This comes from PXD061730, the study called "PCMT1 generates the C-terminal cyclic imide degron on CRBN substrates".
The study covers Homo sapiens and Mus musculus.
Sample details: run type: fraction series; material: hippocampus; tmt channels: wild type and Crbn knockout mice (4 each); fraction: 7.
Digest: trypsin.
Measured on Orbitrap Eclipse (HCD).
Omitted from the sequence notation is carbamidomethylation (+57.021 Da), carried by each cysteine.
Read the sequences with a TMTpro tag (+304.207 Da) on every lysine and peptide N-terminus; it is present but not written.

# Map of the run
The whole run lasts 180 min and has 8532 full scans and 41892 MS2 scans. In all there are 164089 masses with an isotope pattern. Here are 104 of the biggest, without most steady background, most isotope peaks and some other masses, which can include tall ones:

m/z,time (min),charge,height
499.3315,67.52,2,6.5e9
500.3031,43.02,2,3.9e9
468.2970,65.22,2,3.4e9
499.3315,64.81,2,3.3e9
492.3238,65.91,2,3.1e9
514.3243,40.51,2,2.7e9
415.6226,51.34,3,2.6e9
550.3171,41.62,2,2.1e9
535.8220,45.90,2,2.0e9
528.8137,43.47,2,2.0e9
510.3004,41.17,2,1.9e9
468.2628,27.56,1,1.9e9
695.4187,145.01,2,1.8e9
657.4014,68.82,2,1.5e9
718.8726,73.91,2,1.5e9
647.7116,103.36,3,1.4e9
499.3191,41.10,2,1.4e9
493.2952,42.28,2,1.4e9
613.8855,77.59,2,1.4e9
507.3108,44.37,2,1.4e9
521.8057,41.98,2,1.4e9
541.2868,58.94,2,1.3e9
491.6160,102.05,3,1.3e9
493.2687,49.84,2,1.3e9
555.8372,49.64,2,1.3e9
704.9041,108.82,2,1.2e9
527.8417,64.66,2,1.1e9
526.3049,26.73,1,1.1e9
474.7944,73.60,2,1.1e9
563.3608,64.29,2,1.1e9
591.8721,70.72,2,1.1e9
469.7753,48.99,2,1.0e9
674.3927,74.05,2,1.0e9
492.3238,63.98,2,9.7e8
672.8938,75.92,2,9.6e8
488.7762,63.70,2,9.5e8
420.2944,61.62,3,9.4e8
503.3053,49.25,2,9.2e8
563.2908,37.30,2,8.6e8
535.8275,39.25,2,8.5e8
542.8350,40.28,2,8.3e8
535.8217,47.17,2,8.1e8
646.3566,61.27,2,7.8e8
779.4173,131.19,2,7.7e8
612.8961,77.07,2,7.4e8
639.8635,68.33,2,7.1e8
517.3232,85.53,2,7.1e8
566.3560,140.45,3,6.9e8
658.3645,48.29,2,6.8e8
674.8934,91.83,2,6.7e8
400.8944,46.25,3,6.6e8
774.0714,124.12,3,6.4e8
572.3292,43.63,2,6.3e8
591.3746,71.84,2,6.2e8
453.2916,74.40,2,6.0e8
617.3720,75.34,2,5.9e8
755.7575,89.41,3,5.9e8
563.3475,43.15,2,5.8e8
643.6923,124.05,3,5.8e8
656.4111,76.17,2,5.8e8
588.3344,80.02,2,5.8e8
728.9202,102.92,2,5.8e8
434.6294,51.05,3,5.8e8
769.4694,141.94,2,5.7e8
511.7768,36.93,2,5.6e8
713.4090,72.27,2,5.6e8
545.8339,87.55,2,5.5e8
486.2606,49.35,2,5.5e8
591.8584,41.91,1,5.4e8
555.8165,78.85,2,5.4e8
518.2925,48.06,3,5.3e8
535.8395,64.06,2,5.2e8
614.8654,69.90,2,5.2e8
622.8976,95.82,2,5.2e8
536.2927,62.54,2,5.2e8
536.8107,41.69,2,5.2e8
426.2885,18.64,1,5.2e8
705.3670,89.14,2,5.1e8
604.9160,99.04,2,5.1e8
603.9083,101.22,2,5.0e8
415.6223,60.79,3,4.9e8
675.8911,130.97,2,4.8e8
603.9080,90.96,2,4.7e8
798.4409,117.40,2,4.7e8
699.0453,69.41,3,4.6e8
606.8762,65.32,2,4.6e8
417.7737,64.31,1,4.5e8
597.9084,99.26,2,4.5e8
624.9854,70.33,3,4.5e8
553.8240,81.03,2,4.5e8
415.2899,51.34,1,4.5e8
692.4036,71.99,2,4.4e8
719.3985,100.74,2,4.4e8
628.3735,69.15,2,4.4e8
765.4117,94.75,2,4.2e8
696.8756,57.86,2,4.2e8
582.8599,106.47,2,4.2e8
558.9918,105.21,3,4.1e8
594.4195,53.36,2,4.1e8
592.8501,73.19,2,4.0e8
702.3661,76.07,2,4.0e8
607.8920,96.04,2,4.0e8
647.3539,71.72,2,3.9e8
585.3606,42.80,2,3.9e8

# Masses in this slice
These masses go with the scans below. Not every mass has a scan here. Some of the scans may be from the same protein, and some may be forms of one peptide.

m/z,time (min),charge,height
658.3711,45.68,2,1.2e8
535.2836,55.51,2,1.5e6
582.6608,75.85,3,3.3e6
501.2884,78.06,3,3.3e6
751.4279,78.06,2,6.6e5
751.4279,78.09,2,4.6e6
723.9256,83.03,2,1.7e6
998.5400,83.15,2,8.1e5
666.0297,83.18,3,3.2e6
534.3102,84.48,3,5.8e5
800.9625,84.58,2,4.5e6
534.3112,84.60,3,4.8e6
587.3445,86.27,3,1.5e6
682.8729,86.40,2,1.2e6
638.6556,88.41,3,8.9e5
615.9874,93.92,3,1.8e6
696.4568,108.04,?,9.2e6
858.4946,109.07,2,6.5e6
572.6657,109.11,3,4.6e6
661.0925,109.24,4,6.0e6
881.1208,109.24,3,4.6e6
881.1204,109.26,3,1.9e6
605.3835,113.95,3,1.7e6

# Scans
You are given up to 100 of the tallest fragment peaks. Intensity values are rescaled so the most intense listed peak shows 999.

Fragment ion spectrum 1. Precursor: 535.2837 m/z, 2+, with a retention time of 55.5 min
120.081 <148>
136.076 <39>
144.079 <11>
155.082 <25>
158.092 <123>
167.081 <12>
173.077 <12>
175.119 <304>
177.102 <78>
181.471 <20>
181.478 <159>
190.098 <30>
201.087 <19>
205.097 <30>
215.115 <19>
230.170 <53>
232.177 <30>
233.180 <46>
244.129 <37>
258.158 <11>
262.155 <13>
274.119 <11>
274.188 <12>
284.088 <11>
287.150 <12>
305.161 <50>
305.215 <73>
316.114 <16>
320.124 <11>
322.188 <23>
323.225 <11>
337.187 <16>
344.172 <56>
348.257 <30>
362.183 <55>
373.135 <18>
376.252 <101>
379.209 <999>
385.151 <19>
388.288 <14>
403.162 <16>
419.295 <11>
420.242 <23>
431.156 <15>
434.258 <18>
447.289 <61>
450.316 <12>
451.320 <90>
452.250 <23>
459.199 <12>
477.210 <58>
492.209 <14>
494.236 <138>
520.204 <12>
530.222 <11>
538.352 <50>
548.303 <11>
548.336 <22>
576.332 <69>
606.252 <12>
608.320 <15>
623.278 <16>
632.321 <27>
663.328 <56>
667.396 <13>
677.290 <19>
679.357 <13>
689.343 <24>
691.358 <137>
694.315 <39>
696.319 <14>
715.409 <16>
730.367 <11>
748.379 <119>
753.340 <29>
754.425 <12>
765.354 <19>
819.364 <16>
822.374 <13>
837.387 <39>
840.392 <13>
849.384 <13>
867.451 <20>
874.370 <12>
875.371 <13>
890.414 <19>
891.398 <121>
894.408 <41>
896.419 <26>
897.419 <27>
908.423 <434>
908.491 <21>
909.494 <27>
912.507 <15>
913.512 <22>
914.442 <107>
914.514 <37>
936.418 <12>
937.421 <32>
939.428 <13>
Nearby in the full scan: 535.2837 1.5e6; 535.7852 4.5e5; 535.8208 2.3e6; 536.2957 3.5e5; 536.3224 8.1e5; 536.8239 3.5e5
Fragment ions: 175.119 -> y1 +R | 322.188 -> y2 +F | 379.209 -> y3 +G | 494.236 -> y4 +D | 623.278 -> y5 +E | 694.315 -> y6 +A | 376.252 -> b1 +A | 447.289 -> b2 +A | 576.332 -> b3 +E | 691.358 -> b4 +D | 748.379 -> b5 +G | 158.092 -> y1-NH3 | 305.161 -> y2-NH3 | 362.183 -> y3-NH3 | 477.210 -> y4-NH3 | 606.252 -> y5-NH3 | 677.290 -> y6-NH3 | 730.367 -> b5-H2O | 348.257 -> a1 | 419.295 -> a2 | 548.336 -> a3 | 177.102 -> internal GF-CO | 201.087 -> internal AE | 205.097 -> internal GF | 316.114 -> internal AED | 320.124 -> internal DGF | 373.135 -> internal AEDG | 120.081 -> imm. F | 305.215 -> intact tag
Possible sequences:
1. AAEDGFR [99%]

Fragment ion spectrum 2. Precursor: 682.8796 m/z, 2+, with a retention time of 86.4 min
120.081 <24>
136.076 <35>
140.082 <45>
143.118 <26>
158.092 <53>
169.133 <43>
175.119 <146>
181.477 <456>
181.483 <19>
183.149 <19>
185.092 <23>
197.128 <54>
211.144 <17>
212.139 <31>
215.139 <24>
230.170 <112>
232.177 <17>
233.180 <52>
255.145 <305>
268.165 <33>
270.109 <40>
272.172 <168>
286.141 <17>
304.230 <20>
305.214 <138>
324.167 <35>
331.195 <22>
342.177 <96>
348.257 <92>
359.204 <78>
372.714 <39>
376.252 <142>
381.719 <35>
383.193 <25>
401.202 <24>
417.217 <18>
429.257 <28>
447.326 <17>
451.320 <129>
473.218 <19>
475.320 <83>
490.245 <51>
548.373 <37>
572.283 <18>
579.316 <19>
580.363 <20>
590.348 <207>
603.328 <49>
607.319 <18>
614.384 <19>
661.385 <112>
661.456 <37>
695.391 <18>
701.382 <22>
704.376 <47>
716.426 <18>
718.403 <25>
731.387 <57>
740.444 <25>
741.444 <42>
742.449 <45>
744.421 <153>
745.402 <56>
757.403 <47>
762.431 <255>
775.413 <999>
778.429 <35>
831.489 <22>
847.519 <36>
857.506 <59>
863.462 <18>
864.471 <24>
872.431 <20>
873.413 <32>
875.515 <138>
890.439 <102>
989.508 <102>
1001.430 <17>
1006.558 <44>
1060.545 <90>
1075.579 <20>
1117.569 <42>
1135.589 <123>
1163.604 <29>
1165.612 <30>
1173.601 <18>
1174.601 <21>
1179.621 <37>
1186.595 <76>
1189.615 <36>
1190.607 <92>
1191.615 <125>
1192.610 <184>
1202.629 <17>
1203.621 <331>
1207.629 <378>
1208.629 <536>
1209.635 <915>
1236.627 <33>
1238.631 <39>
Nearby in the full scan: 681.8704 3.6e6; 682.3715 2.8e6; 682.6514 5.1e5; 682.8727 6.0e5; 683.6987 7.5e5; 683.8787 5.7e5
Fragment ions: 175.119 -> y1 +R | 272.172 -> y2 +P | 359.204 -> y3 +S | 490.245 -> y4 +M | 603.328 -> y5 +L | 704.376 -> y6 +T | 775.413 -> y7 +A | 890.439 -> y8 +D | 989.508 -> y9 +V | 376.252 -> b1 +A | 475.320 -> b2 +V | 590.348 -> b3 +D | 661.385 -> b4 +A | 762.431 -> b5 +T | 875.515 -> b6 +L | 1006.558 -> b7 +M | 158.092 -> y1-NH3 | 255.145 -> y2-NH3 | 342.177 -> y3-NH3 | 473.218 -> y4-NH3 | 757.403 -> y7-H2O | 872.431 -> y8-H2O | 873.413 -> y8-NH3 | 744.421 -> b5-H2O | 857.506 -> b6-H2O | 1075.579 -> b8-H2O | 348.257 -> a1 | 447.326 -> a2 | 847.519 -> a6 | 185.092 -> internal SP | 197.128 -> internal TL-H2O | 215.139 -> internal TL | 286.141 -> internal VDA | 401.202 -> internal DATL | 417.217 -> internal ATLM | 305.214 -> intact tag
Possible sequences:
1. AVDATLMSPR [99%]

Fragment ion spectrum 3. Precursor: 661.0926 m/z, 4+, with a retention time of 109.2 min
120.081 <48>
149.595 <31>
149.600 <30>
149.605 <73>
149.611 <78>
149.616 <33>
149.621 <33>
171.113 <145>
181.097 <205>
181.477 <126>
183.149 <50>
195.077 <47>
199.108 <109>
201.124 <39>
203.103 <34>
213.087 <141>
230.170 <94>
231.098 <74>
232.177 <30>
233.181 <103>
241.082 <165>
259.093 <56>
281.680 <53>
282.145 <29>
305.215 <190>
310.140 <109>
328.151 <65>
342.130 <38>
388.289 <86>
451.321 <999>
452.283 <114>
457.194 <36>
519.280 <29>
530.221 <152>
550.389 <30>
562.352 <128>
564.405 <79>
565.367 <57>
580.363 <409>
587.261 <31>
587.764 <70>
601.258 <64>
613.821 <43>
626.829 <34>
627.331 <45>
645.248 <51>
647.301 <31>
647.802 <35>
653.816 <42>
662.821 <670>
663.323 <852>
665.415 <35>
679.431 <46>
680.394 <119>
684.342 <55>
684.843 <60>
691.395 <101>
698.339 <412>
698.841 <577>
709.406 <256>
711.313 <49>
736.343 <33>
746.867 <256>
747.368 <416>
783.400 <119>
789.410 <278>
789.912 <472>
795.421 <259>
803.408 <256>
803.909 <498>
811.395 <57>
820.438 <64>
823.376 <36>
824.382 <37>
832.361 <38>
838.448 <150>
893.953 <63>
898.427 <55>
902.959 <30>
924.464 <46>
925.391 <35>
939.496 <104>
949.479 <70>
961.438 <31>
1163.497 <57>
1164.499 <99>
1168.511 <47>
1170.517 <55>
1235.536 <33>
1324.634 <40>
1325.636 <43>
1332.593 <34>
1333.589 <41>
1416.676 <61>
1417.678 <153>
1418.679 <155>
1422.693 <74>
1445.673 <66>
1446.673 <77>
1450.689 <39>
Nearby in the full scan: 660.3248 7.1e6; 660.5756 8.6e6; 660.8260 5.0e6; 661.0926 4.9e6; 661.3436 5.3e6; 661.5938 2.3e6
Fragment ions: 451.321 -> y1 +K | 580.363 -> y2 +E | 709.406 -> y3 +E | 838.448 -> y4 +E | 939.496 -> y5 +T | 452.283 -> b1 +F | 565.367 -> b2 +L | 680.394 -> b3 +D | 795.421 -> b4 +D | 924.464 -> b5 +E | 1324.634 -> b8 +RED | 662.821 -> b8++ | 698.339 -> b9++ +A | 746.867 -> b10++ +P | 803.408 -> b11++ +L | 562.352 -> y2-H2O | 281.680 -> y2-H2O++ | 691.395 -> y3-H2O | 820.438 -> y4-H2O | 653.816 -> b8-H2O++ | 893.953 -> b13-NH3++ | 310.140 -> internal PTE-H2O | 328.151 -> internal PTE | 457.194 -> internal PTEE | 530.221 -> internal DERE | 120.081 -> imm. F | 305.215 -> intact tag | 663.323 -> b8++ isotope | 698.841 -> b9++ isotope | 747.368 -> b10++ isotope | 1325.636 -> b8 isotope
Possible sequences:
1. FLDDEREDAPLPTEEEK [99%]

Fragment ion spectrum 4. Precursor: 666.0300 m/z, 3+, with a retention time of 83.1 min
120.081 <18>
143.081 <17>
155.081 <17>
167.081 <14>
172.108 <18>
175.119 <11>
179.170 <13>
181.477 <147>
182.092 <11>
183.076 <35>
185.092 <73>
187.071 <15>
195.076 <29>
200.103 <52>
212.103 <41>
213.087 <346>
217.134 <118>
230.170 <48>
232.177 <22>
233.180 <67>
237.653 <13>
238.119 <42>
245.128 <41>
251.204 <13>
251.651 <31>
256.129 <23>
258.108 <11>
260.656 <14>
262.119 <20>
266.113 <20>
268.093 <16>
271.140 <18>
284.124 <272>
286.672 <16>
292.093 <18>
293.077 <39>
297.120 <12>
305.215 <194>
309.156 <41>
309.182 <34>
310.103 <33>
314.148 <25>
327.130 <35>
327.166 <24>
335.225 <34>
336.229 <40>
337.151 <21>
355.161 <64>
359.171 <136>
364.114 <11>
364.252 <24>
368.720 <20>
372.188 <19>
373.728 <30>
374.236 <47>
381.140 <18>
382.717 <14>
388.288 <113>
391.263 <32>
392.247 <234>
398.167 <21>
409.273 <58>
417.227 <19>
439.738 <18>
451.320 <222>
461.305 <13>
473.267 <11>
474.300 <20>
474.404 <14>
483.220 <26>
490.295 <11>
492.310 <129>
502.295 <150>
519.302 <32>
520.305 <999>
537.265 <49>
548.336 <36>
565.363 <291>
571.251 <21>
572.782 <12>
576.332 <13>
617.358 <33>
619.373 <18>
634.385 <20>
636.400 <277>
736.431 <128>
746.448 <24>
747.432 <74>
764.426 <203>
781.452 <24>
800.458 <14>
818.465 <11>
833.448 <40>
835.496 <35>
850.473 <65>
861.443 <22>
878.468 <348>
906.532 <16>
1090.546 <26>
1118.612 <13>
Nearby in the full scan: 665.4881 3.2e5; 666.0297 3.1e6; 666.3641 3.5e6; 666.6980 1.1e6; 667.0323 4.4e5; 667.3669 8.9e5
Fragment ions: 451.320 -> y1 +K | 565.363 -> y2 +N | 636.400 -> y3 +A | 835.496 -> y5 +AQ | 906.532 -> y6 +A | 1118.612 -> y8 +PD | 392.247 -> b1 +S | 520.305 -> b2 +Q | 617.358 -> b3 +P | 764.426 -> b4 +F | 878.468 -> b5 +N | 1090.546 -> b7 +PD | 548.336 -> y2-NH3 | 619.373 -> y3-NH3 | 746.448 -> y4-H2O | 747.432 -> y4-NH3 | 818.465 -> y5-NH3 | 502.295 -> b2-H2O | 861.443 -> b5-NH3 | 364.252 -> a1 | 492.310 -> a2 | 736.431 -> a4 | 850.473 -> a5 | 143.081 -> internal AA | 172.108 -> internal AQ-CO | 185.092 -> internal PD-CO | 187.071 -> internal DA | 200.103 -> internal AQ | 212.103 -> internal NP | 213.087 -> internal PD | 217.134 -> internal PF-CO | 245.128 -> internal PF | 258.108 -> internal DAA | 262.119 -> internal FN | 271.140 -> internal AAQ | 284.124 -> internal PDA | 314.148 -> internal QAN | 327.130 -> internal NPD | 355.161 -> internal PDAA | 359.171 -> internal PFN | 398.167 -> internal NPDA | 483.220 -> internal PDAAQ | 571.251 -> internal PFNPD | 120.081 -> imm. F | 305.215 -> intact tag
Possible sequences:
1. SQPFNPDAAQANK [99%]

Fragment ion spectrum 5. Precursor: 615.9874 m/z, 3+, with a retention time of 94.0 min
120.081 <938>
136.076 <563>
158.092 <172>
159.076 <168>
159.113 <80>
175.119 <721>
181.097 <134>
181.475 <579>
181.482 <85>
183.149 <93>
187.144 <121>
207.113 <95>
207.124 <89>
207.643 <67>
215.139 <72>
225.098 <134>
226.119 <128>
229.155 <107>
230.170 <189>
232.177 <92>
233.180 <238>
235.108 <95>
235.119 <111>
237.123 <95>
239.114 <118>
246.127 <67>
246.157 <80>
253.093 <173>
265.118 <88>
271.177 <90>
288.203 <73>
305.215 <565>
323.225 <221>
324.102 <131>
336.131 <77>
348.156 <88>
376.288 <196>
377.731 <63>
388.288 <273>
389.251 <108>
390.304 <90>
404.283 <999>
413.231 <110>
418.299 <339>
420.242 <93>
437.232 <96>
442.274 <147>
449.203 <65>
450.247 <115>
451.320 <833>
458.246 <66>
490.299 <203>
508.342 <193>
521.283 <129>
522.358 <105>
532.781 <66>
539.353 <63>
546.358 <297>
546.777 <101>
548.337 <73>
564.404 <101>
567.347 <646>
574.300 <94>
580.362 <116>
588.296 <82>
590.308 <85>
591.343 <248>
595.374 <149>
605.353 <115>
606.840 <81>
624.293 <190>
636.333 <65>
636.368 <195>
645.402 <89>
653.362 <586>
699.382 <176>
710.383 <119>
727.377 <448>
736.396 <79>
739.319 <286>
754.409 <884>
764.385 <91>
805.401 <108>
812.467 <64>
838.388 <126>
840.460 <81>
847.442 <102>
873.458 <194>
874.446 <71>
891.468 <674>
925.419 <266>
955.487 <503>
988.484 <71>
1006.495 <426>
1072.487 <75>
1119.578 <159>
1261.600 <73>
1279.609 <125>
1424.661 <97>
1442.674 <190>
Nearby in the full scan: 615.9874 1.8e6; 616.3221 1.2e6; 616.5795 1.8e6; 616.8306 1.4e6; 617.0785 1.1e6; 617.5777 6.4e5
Fragment ions: 175.119 -> y1 +R | 288.203 -> y2 +I | 389.251 -> y3 +T | 490.299 -> y4 +T | 653.362 -> y5 +Y | 754.409 -> y6 +T | 891.468 -> y7 +H | 1006.495 -> y8 +D | 1119.578 -> y9 +I | 1279.609 -> y10 +C | 1442.674 -> y11 +Y | 404.283 -> b1 +V | 567.347 -> b2 +Y | 727.377 -> b3 +C | 840.460 -> b4 +I | 955.487 -> b5 +D | 546.777 -> b6++ +H | 158.092 -> y1-NH3 | 271.177 -> y2-NH3 | 636.333 -> y5-NH3 | 736.396 -> y6-H2O | 873.458 -> y7-H2O | 874.446 -> y7-NH3 | 437.232 -> y7-H2O++ | 988.484 -> y8-H2O | 1261.600 -> y10-H2O | 1424.661 -> y11-H2O | 588.296 -> b7-H2O++ | 376.288 -> a1 | 539.353 -> a2 | 699.382 -> a3 | 812.467 -> a4 | 187.144 -> internal TI-CO | 215.139 -> internal TI | 225.098 -> internal DH-CO | 237.123 -> internal TY-CO | 239.114 -> internal HT | 253.093 -> internal DH | 265.118 -> internal TY | 324.102 -> internal YC | 136.076 -> imm. Y | 305.215 -> intact tag
Possible sequences:
1. VYCIDHTYTTIR [99%]

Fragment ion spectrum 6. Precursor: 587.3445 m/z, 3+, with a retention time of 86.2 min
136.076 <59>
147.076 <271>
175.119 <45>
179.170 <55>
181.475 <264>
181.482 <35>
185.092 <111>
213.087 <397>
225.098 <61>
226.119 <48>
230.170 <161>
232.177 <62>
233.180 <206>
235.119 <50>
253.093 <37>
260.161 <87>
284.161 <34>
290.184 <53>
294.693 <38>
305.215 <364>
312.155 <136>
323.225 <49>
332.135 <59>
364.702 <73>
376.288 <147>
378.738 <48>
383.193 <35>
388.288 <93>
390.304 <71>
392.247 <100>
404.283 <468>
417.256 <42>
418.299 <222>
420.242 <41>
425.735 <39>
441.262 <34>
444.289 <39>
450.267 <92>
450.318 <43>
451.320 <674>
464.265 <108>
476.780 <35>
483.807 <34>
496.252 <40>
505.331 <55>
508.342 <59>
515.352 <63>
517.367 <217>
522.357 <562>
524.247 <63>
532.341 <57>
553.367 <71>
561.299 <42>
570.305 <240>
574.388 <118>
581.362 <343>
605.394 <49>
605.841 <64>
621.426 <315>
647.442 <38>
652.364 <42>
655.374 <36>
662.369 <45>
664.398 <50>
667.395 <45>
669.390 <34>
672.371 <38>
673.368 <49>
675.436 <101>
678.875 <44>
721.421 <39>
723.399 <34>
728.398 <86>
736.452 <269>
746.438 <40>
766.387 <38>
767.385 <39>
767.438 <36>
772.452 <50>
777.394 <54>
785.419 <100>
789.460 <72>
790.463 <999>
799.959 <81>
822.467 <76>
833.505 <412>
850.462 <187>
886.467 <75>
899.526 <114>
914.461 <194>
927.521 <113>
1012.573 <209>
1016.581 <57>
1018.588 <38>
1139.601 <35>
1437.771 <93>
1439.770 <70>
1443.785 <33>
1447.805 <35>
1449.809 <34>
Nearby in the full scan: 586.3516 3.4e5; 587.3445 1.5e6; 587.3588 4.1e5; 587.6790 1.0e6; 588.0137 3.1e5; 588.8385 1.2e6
Fragment ions: 451.320 -> y1 +K | 522.357 -> y2 +A | 621.426 -> y3 +V | 736.452 -> y4 +D | 833.505 -> y5 +P | 417.256 -> y5++ | 678.875 -> y10++ | 404.283 -> b1 +V | 517.367 -> b2 +L | 574.388 -> b3 +G | 675.436 -> b4 +T | 790.463 -> b5 +D | 927.521 -> b6 +H | 464.265 -> b6++ | 1139.601 -> b8 +PD | 570.305 -> b8++ | 505.331 -> y2-NH3 | 476.780 -> y6-H2O++ | 772.452 -> b5-H2O | 561.299 -> b8-H2O++ | 376.288 -> a1 | 647.442 -> a4 | 899.526 -> a6 | 185.092 -> internal PD-CO | 213.087 -> internal PD | 225.098 -> internal DH-CO | 235.119 -> internal HP | 253.093 -> internal DH | 312.155 -> internal PDV | 383.193 -> internal PDVA | 305.215 -> intact tag
Possible sequences:
1. VLGTDHPDVAK [99%]

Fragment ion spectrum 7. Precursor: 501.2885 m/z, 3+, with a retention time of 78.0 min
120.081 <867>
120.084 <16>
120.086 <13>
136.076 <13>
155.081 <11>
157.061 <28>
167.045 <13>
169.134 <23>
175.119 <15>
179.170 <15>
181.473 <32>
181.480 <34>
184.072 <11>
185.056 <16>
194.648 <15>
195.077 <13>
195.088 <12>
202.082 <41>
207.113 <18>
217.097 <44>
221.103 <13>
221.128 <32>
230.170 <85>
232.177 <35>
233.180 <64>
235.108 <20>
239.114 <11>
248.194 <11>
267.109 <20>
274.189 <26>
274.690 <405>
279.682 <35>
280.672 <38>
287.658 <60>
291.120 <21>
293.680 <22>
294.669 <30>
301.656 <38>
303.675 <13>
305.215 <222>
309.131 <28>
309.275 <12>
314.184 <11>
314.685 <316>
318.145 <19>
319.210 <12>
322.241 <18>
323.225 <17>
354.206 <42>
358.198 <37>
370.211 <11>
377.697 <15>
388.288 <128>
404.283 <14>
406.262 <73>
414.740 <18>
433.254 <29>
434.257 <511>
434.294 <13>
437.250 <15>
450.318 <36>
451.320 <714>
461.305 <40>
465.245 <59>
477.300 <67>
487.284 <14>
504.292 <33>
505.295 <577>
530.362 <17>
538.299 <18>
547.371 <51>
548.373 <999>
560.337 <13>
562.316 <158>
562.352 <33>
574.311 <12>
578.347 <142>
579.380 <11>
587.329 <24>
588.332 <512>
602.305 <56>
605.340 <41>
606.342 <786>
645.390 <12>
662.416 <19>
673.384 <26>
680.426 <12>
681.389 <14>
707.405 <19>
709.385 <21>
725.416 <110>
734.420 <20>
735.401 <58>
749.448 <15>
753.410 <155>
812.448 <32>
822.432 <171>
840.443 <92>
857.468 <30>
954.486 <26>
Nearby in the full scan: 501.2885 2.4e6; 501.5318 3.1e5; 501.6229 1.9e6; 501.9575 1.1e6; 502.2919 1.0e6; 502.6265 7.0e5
Fragment ions: 451.320 -> y1 +K | 548.373 -> y2 +P | 274.690 -> y2++ | 662.416 -> y3 +N | 749.448 -> y4 +S | 434.257 -> b1 +E | 505.295 -> b2 +A | 606.342 -> b3 +T | 753.410 -> b4 +F | 840.443 -> b5 +S | 954.486 -> b6 +N | 434.294 -> y1-NH3 | 530.362 -> y2-H2O | 645.390 -> y3-NH3 | 487.284 -> b2-H2O | 588.332 -> b3-H2O | 735.401 -> b4-H2O | 822.432 -> b5-H2O | 406.262 -> a1 | 477.300 -> a2 | 578.347 -> a3 | 725.416 -> a4 | 812.448 -> a5 | 184.072 -> internal SN-H2O | 202.082 -> internal SN | 207.113 -> internal FS-CO | 217.097 -> internal FS-H2O | 235.108 -> internal FS | 120.081 -> imm. F | 305.215 -> intact tag
Possible sequences:
1. EATFSNPK [99%]

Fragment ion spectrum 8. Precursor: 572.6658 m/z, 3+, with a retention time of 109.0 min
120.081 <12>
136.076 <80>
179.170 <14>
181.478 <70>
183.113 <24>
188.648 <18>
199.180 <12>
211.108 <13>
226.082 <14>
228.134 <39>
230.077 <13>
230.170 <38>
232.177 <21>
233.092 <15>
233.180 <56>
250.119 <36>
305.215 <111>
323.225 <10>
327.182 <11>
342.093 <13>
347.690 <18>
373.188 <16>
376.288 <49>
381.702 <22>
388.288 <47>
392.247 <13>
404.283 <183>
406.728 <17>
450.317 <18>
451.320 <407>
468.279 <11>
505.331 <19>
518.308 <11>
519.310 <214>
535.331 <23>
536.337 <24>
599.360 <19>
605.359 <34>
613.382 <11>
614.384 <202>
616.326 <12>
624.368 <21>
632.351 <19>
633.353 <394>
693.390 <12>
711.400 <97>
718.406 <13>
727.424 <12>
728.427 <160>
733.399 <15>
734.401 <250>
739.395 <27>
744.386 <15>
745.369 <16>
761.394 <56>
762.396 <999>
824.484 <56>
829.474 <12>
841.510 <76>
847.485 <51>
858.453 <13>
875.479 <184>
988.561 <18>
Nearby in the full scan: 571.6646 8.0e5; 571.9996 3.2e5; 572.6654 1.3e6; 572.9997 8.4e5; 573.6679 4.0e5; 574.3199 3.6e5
Fragment ions: 451.320 -> y1 +K | 614.384 -> y2 +Y | 728.427 -> y3 +N | 841.510 -> y4 +L | 404.283 -> b1 +V | 519.310 -> b2 +D | 633.353 -> b3 +N | 762.396 -> b4 +E | 875.479 -> b5 +I | 988.561 -> b6 +L | 711.400 -> y3-NH3 | 824.484 -> y4-NH3 | 616.326 -> b3-NH3 | 744.386 -> b4-H2O | 745.369 -> b4-NH3 | 858.453 -> b5-NH3 | 376.288 -> a1 | 605.359 -> a3 | 734.401 -> a4 | 847.485 -> a5 | 228.134 -> internal LN | 230.077 -> internal DN | 136.076 -> imm. Y | 305.215 -> intact tag
Possible sequences:
1. VDNEILNYK [99%]

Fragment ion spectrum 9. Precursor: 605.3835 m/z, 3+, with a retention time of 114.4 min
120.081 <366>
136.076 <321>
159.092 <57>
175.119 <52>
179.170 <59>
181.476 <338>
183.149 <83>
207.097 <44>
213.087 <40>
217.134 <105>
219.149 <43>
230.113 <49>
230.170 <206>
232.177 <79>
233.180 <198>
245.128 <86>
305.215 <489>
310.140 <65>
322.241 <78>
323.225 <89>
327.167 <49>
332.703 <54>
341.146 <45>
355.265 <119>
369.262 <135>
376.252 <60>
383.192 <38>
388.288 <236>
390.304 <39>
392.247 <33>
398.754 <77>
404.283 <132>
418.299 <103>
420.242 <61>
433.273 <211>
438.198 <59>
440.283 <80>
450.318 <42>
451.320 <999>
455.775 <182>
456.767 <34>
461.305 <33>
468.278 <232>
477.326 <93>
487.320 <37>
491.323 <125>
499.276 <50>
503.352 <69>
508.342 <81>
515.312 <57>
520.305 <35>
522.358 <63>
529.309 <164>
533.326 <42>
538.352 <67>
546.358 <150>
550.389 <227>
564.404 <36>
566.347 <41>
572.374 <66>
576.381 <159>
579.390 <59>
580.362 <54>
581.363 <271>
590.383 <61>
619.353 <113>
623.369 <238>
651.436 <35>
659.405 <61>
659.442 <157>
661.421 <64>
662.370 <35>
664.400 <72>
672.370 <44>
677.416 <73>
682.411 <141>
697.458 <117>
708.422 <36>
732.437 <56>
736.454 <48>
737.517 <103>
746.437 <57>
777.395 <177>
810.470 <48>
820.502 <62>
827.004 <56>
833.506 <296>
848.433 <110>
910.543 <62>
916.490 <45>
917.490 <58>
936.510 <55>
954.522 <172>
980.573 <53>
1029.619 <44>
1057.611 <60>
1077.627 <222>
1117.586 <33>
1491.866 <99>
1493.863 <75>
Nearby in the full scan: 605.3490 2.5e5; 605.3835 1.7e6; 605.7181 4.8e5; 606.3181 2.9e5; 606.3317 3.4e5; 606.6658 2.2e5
Fragment ions: 451.320 -> y1 +K | 566.347 -> y2 +D | 623.369 -> y3 +G | 736.454 -> y4 +I | 833.506 -> y5 +P | 980.573 -> y6 +F | 1077.627 -> y7 +P | 737.517 -> b1 +K | 369.262 -> b1++ | 491.323 -> b3++ +PF | 682.411 -> b7++ | 383.192 -> internal PIGD | 120.081 -> imm. F | 305.215 -> intact tag
Possible sequences:
1. KPFPIGDK [99%]

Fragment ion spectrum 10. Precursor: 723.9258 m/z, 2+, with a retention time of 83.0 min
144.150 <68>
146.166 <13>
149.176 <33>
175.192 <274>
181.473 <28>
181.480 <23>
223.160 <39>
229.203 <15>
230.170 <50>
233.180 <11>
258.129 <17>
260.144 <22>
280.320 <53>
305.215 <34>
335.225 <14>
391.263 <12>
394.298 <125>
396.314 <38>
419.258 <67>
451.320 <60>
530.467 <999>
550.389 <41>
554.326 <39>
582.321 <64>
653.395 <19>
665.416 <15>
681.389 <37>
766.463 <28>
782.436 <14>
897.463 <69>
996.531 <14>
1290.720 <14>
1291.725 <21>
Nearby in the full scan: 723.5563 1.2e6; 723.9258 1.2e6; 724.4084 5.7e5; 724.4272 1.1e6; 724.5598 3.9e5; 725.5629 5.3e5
Fragment ions: 451.320 -> y1 +K | 550.389 -> y2 +V | 665.416 -> y3 +D | 766.463 -> y4 +T | 419.258 -> b1 +N | 582.321 -> b2 +Y | 681.389 -> b3 +V | 782.436 -> b4 +T | 897.463 -> b5 +D | 996.531 -> b6 +V | 391.263 -> a1 | 554.326 -> a2 | 653.395 -> a3 | 305.215 -> intact tag
Possible sequences:
1. NYVTDVK [99%]

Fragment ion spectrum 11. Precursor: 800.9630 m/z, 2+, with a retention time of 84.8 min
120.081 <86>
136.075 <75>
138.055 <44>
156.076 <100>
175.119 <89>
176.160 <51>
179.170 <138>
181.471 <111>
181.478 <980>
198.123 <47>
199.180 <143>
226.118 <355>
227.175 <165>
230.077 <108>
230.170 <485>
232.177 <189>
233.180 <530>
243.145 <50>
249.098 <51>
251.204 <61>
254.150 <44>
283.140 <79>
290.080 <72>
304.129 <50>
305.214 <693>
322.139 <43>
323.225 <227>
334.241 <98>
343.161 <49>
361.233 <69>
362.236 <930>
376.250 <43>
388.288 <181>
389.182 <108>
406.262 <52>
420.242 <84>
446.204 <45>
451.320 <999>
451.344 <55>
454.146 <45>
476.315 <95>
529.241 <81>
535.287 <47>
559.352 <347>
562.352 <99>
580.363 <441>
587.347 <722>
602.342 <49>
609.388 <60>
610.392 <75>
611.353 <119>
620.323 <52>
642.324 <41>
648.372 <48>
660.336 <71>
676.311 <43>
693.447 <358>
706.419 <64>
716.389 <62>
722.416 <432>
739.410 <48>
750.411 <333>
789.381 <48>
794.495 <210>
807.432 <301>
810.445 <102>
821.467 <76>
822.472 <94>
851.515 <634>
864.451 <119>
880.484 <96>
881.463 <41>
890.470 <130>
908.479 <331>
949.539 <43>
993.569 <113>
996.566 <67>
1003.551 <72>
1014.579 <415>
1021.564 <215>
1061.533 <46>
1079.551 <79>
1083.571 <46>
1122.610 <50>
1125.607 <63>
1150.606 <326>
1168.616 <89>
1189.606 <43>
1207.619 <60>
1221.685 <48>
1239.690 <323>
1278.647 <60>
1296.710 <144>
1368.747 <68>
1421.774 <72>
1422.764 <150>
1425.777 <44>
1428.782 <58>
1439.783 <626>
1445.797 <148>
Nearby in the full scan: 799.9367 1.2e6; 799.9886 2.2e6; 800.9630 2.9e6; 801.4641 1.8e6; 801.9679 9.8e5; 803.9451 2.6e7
Fragment ions: 451.320 -> y1 +K | 580.363 -> y2 +E | 693.447 -> y3 +L | 794.495 -> y4 +T | 851.515 -> y5 +G | 1014.579 -> y6 +Y | 1239.690 -> y8 +PQ | 362.236 -> b1 +G | 587.347 -> b3 +PQ | 750.411 -> b4 +Y | 807.432 -> b5 +G | 908.479 -> b6 +T | 1021.564 -> b7 +L | 1150.606 -> b8 +E | 562.352 -> y2-H2O | 996.566 -> y6-H2O | 1125.607 -> y7-NH3 | 1221.685 -> y8-H2O | 890.470 -> b6-H2O | 1003.551 -> b7-H2O | 334.241 -> a1 | 559.352 -> a3 | 722.416 -> a4 | 880.484 -> a6 | 993.569 -> a7 | 1122.610 -> a8 | 198.123 -> internal PQ-CO | 226.118 -> internal PQ | 304.129 -> internal YGT-H2O | 322.139 -> internal YGT | 389.182 -> internal PQY | 446.204 -> internal PQYG | 660.336 -> internal PQYGTL | 136.075 -> imm. Y | 305.214 -> intact tag
Possible sequences:
1. GPQYGTLEK [99%]

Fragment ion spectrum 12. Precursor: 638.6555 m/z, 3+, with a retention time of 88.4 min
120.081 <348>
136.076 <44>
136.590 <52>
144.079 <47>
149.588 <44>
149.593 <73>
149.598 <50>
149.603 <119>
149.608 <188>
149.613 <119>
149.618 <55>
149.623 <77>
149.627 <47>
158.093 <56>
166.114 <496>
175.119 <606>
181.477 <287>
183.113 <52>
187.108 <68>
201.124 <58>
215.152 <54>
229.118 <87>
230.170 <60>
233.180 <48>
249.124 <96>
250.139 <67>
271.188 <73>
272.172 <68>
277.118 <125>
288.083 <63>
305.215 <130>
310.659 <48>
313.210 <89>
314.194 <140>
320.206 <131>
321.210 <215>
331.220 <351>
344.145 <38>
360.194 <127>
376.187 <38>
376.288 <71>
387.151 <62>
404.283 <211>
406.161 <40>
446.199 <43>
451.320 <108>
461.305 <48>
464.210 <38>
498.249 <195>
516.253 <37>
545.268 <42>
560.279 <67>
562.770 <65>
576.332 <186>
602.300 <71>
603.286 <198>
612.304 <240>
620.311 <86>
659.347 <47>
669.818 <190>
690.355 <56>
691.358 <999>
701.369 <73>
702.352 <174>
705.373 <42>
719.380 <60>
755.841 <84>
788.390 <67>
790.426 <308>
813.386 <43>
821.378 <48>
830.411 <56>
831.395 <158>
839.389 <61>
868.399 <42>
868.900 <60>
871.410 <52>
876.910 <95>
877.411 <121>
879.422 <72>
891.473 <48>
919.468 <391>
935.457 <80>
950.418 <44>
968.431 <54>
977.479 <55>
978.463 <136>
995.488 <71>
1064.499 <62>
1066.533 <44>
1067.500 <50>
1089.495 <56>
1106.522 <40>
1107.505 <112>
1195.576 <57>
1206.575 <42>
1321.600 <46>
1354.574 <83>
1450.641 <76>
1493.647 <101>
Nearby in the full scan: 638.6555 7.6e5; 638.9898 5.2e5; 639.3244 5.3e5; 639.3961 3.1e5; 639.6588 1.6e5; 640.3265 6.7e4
Fragment ions: 175.119 -> y1 +R | 331.220 -> y2 +R | 166.114 -> y2++ | 620.311 -> y5 +SSD | 310.659 -> y5++ | 719.380 -> y6 +V | 360.194 -> y6++ | 995.488 -> y8 +FE | 498.249 -> y8++ | 562.770 -> y9++ +E | 612.304 -> y10++ +V | 669.818 -> y11++ +D | 755.841 -> y13++ +GD | 404.283 -> b1 +V | 461.305 -> b2 +G | 576.332 -> b3 +D | 691.358 -> b4 +D | 790.426 -> b5 +V | 919.468 -> b6 +E | 1066.533 -> b7 +F | 1195.576 -> b8 +E | 158.093 -> y1-NH3 | 313.210 -> y2-H2O | 314.194 -> y2-NH3 | 516.253 -> y4-NH3 | 602.300 -> y5-H2O | 603.286 -> y5-NH3 | 701.369 -> y6-H2O | 702.352 -> y6-NH3 | 830.411 -> y7-H2O | 831.395 -> y7-NH3 | 977.479 -> y8-H2O | 978.463 -> y8-NH3 | 1106.522 -> y9-H2O | 1107.505 -> y9-NH3 | 1206.575 -> y10-NH3 | 1321.600 -> y11-NH3 | 1493.647 -> y13-NH3 | 376.288 -> a1 | 891.473 -> a6 | 187.108 -> internal VS | 201.124 -> internal VE-CO | 229.118 -> internal VE | 249.124 -> internal EF-CO | 277.118 -> internal EF | 288.083 -> internal GDD | 344.145 -> internal DVE | 376.187 -> internal VEF | 387.151 -> internal GDDV | 406.161 -> internal EFE | 446.199 -> internal SSDR | 120.081 -> imm. F | 305.215 -> intact tag
Possible sequences:
1. VGDDVEFEVSSDRR [99%]

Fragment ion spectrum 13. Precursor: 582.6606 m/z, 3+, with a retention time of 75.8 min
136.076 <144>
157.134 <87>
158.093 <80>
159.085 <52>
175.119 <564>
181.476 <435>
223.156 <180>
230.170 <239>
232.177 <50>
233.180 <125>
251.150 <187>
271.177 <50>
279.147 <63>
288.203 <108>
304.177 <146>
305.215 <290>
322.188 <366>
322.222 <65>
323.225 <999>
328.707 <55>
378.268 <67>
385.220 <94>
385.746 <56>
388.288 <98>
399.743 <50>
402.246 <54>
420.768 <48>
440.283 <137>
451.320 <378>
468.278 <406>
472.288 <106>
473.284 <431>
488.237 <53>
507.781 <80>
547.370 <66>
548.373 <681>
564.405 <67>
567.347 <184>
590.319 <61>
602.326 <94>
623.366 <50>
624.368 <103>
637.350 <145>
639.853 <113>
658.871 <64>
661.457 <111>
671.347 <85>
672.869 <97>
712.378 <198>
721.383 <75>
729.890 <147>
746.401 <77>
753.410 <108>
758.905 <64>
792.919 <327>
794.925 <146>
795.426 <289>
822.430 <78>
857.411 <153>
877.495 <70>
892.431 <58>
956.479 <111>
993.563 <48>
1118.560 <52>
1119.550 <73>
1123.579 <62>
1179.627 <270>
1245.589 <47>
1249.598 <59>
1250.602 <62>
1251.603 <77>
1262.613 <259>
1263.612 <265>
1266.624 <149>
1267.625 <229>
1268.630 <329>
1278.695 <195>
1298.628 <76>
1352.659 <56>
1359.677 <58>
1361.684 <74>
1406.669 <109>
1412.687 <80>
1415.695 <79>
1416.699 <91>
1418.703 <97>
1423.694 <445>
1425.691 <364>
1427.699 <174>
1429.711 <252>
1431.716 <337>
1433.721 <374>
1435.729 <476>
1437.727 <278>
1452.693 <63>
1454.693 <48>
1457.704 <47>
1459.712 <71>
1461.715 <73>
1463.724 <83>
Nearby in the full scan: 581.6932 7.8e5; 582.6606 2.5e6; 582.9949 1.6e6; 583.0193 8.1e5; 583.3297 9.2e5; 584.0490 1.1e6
Fragment ions: none
Possible sequences: no reliable match

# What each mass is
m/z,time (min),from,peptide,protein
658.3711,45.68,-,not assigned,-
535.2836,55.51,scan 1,AAEDGFR,Pacsin3
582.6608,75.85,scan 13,not assigned,-
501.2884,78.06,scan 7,EATFSNPK,Csde1
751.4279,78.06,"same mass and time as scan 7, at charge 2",EATFSNPK,Csde1
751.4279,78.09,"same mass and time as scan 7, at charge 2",EATFSNPK,Csde1
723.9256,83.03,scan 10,NYVTDVK,Tenm2
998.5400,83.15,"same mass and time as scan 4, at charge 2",SQPFNPDAAQANK,Rapgef4
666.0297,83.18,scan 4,SQPFNPDAAQANK,Rapgef4
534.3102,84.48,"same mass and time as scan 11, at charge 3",GPQYGTLEK,Pacsin3
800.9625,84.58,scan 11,GPQYGTLEK,Pacsin3
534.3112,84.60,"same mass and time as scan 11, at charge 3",GPQYGTLEK,Pacsin3
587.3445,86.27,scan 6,VLGTDHPDVAK,Klc4
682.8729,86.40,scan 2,AVDATLMSPR,Tenm2
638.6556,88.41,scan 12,VGDDVEFEVSSDRR,Csde1
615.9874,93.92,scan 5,VYCIDHTYTTIR,Rapgef4
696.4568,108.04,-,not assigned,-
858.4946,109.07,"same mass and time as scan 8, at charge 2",VDNEILNYK,Ablim3
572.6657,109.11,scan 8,VDNEILNYK,Ablim3
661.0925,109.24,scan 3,FLDDEREDAPLPTEEEK,Rapgef4
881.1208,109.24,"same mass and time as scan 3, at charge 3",FLDDEREDAPLPTEEEK,Rapgef4
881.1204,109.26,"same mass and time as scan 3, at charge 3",FLDDEREDAPLPTEEEK,Rapgef4
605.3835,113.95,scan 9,KPFPIGDK,Ablim3

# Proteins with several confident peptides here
- Scans 1 and 11: 2 peptides of Protein kinase C and casein kinase II substrate protein 3 (Pacsin3, Q99JB8). These scans cover residues 71-79 and 131-137 of its 424 residues.
- Scans 2 and 10: 2 peptides of Teneurin-2 (Tenm2, Q9WTS5). These scans cover residues 1340-1349 and 2464-2470 of its 2764 residues.
- Scans 3, 4 and 5: 3 peptides of Rap guanine nucleotide exchange factor 4 (Rapgef4, Q9EQZ6). These scans cover residues 289-305, 674-685 and 966-978 of its 1011 residues.
- Scans 7 and 12: 2 peptides of Cold shock domain-containing protein E1 (Csde1, Q91W50). These scans cover residues 65-78 and 435-442 of its 798 residues.
- Scans 8 and 9: 2 peptides of Actin-binding LIM protein 3 (Ablim3, Q69ZX8). These scans cover residues 113-120 and 299-307 of its 682 residues.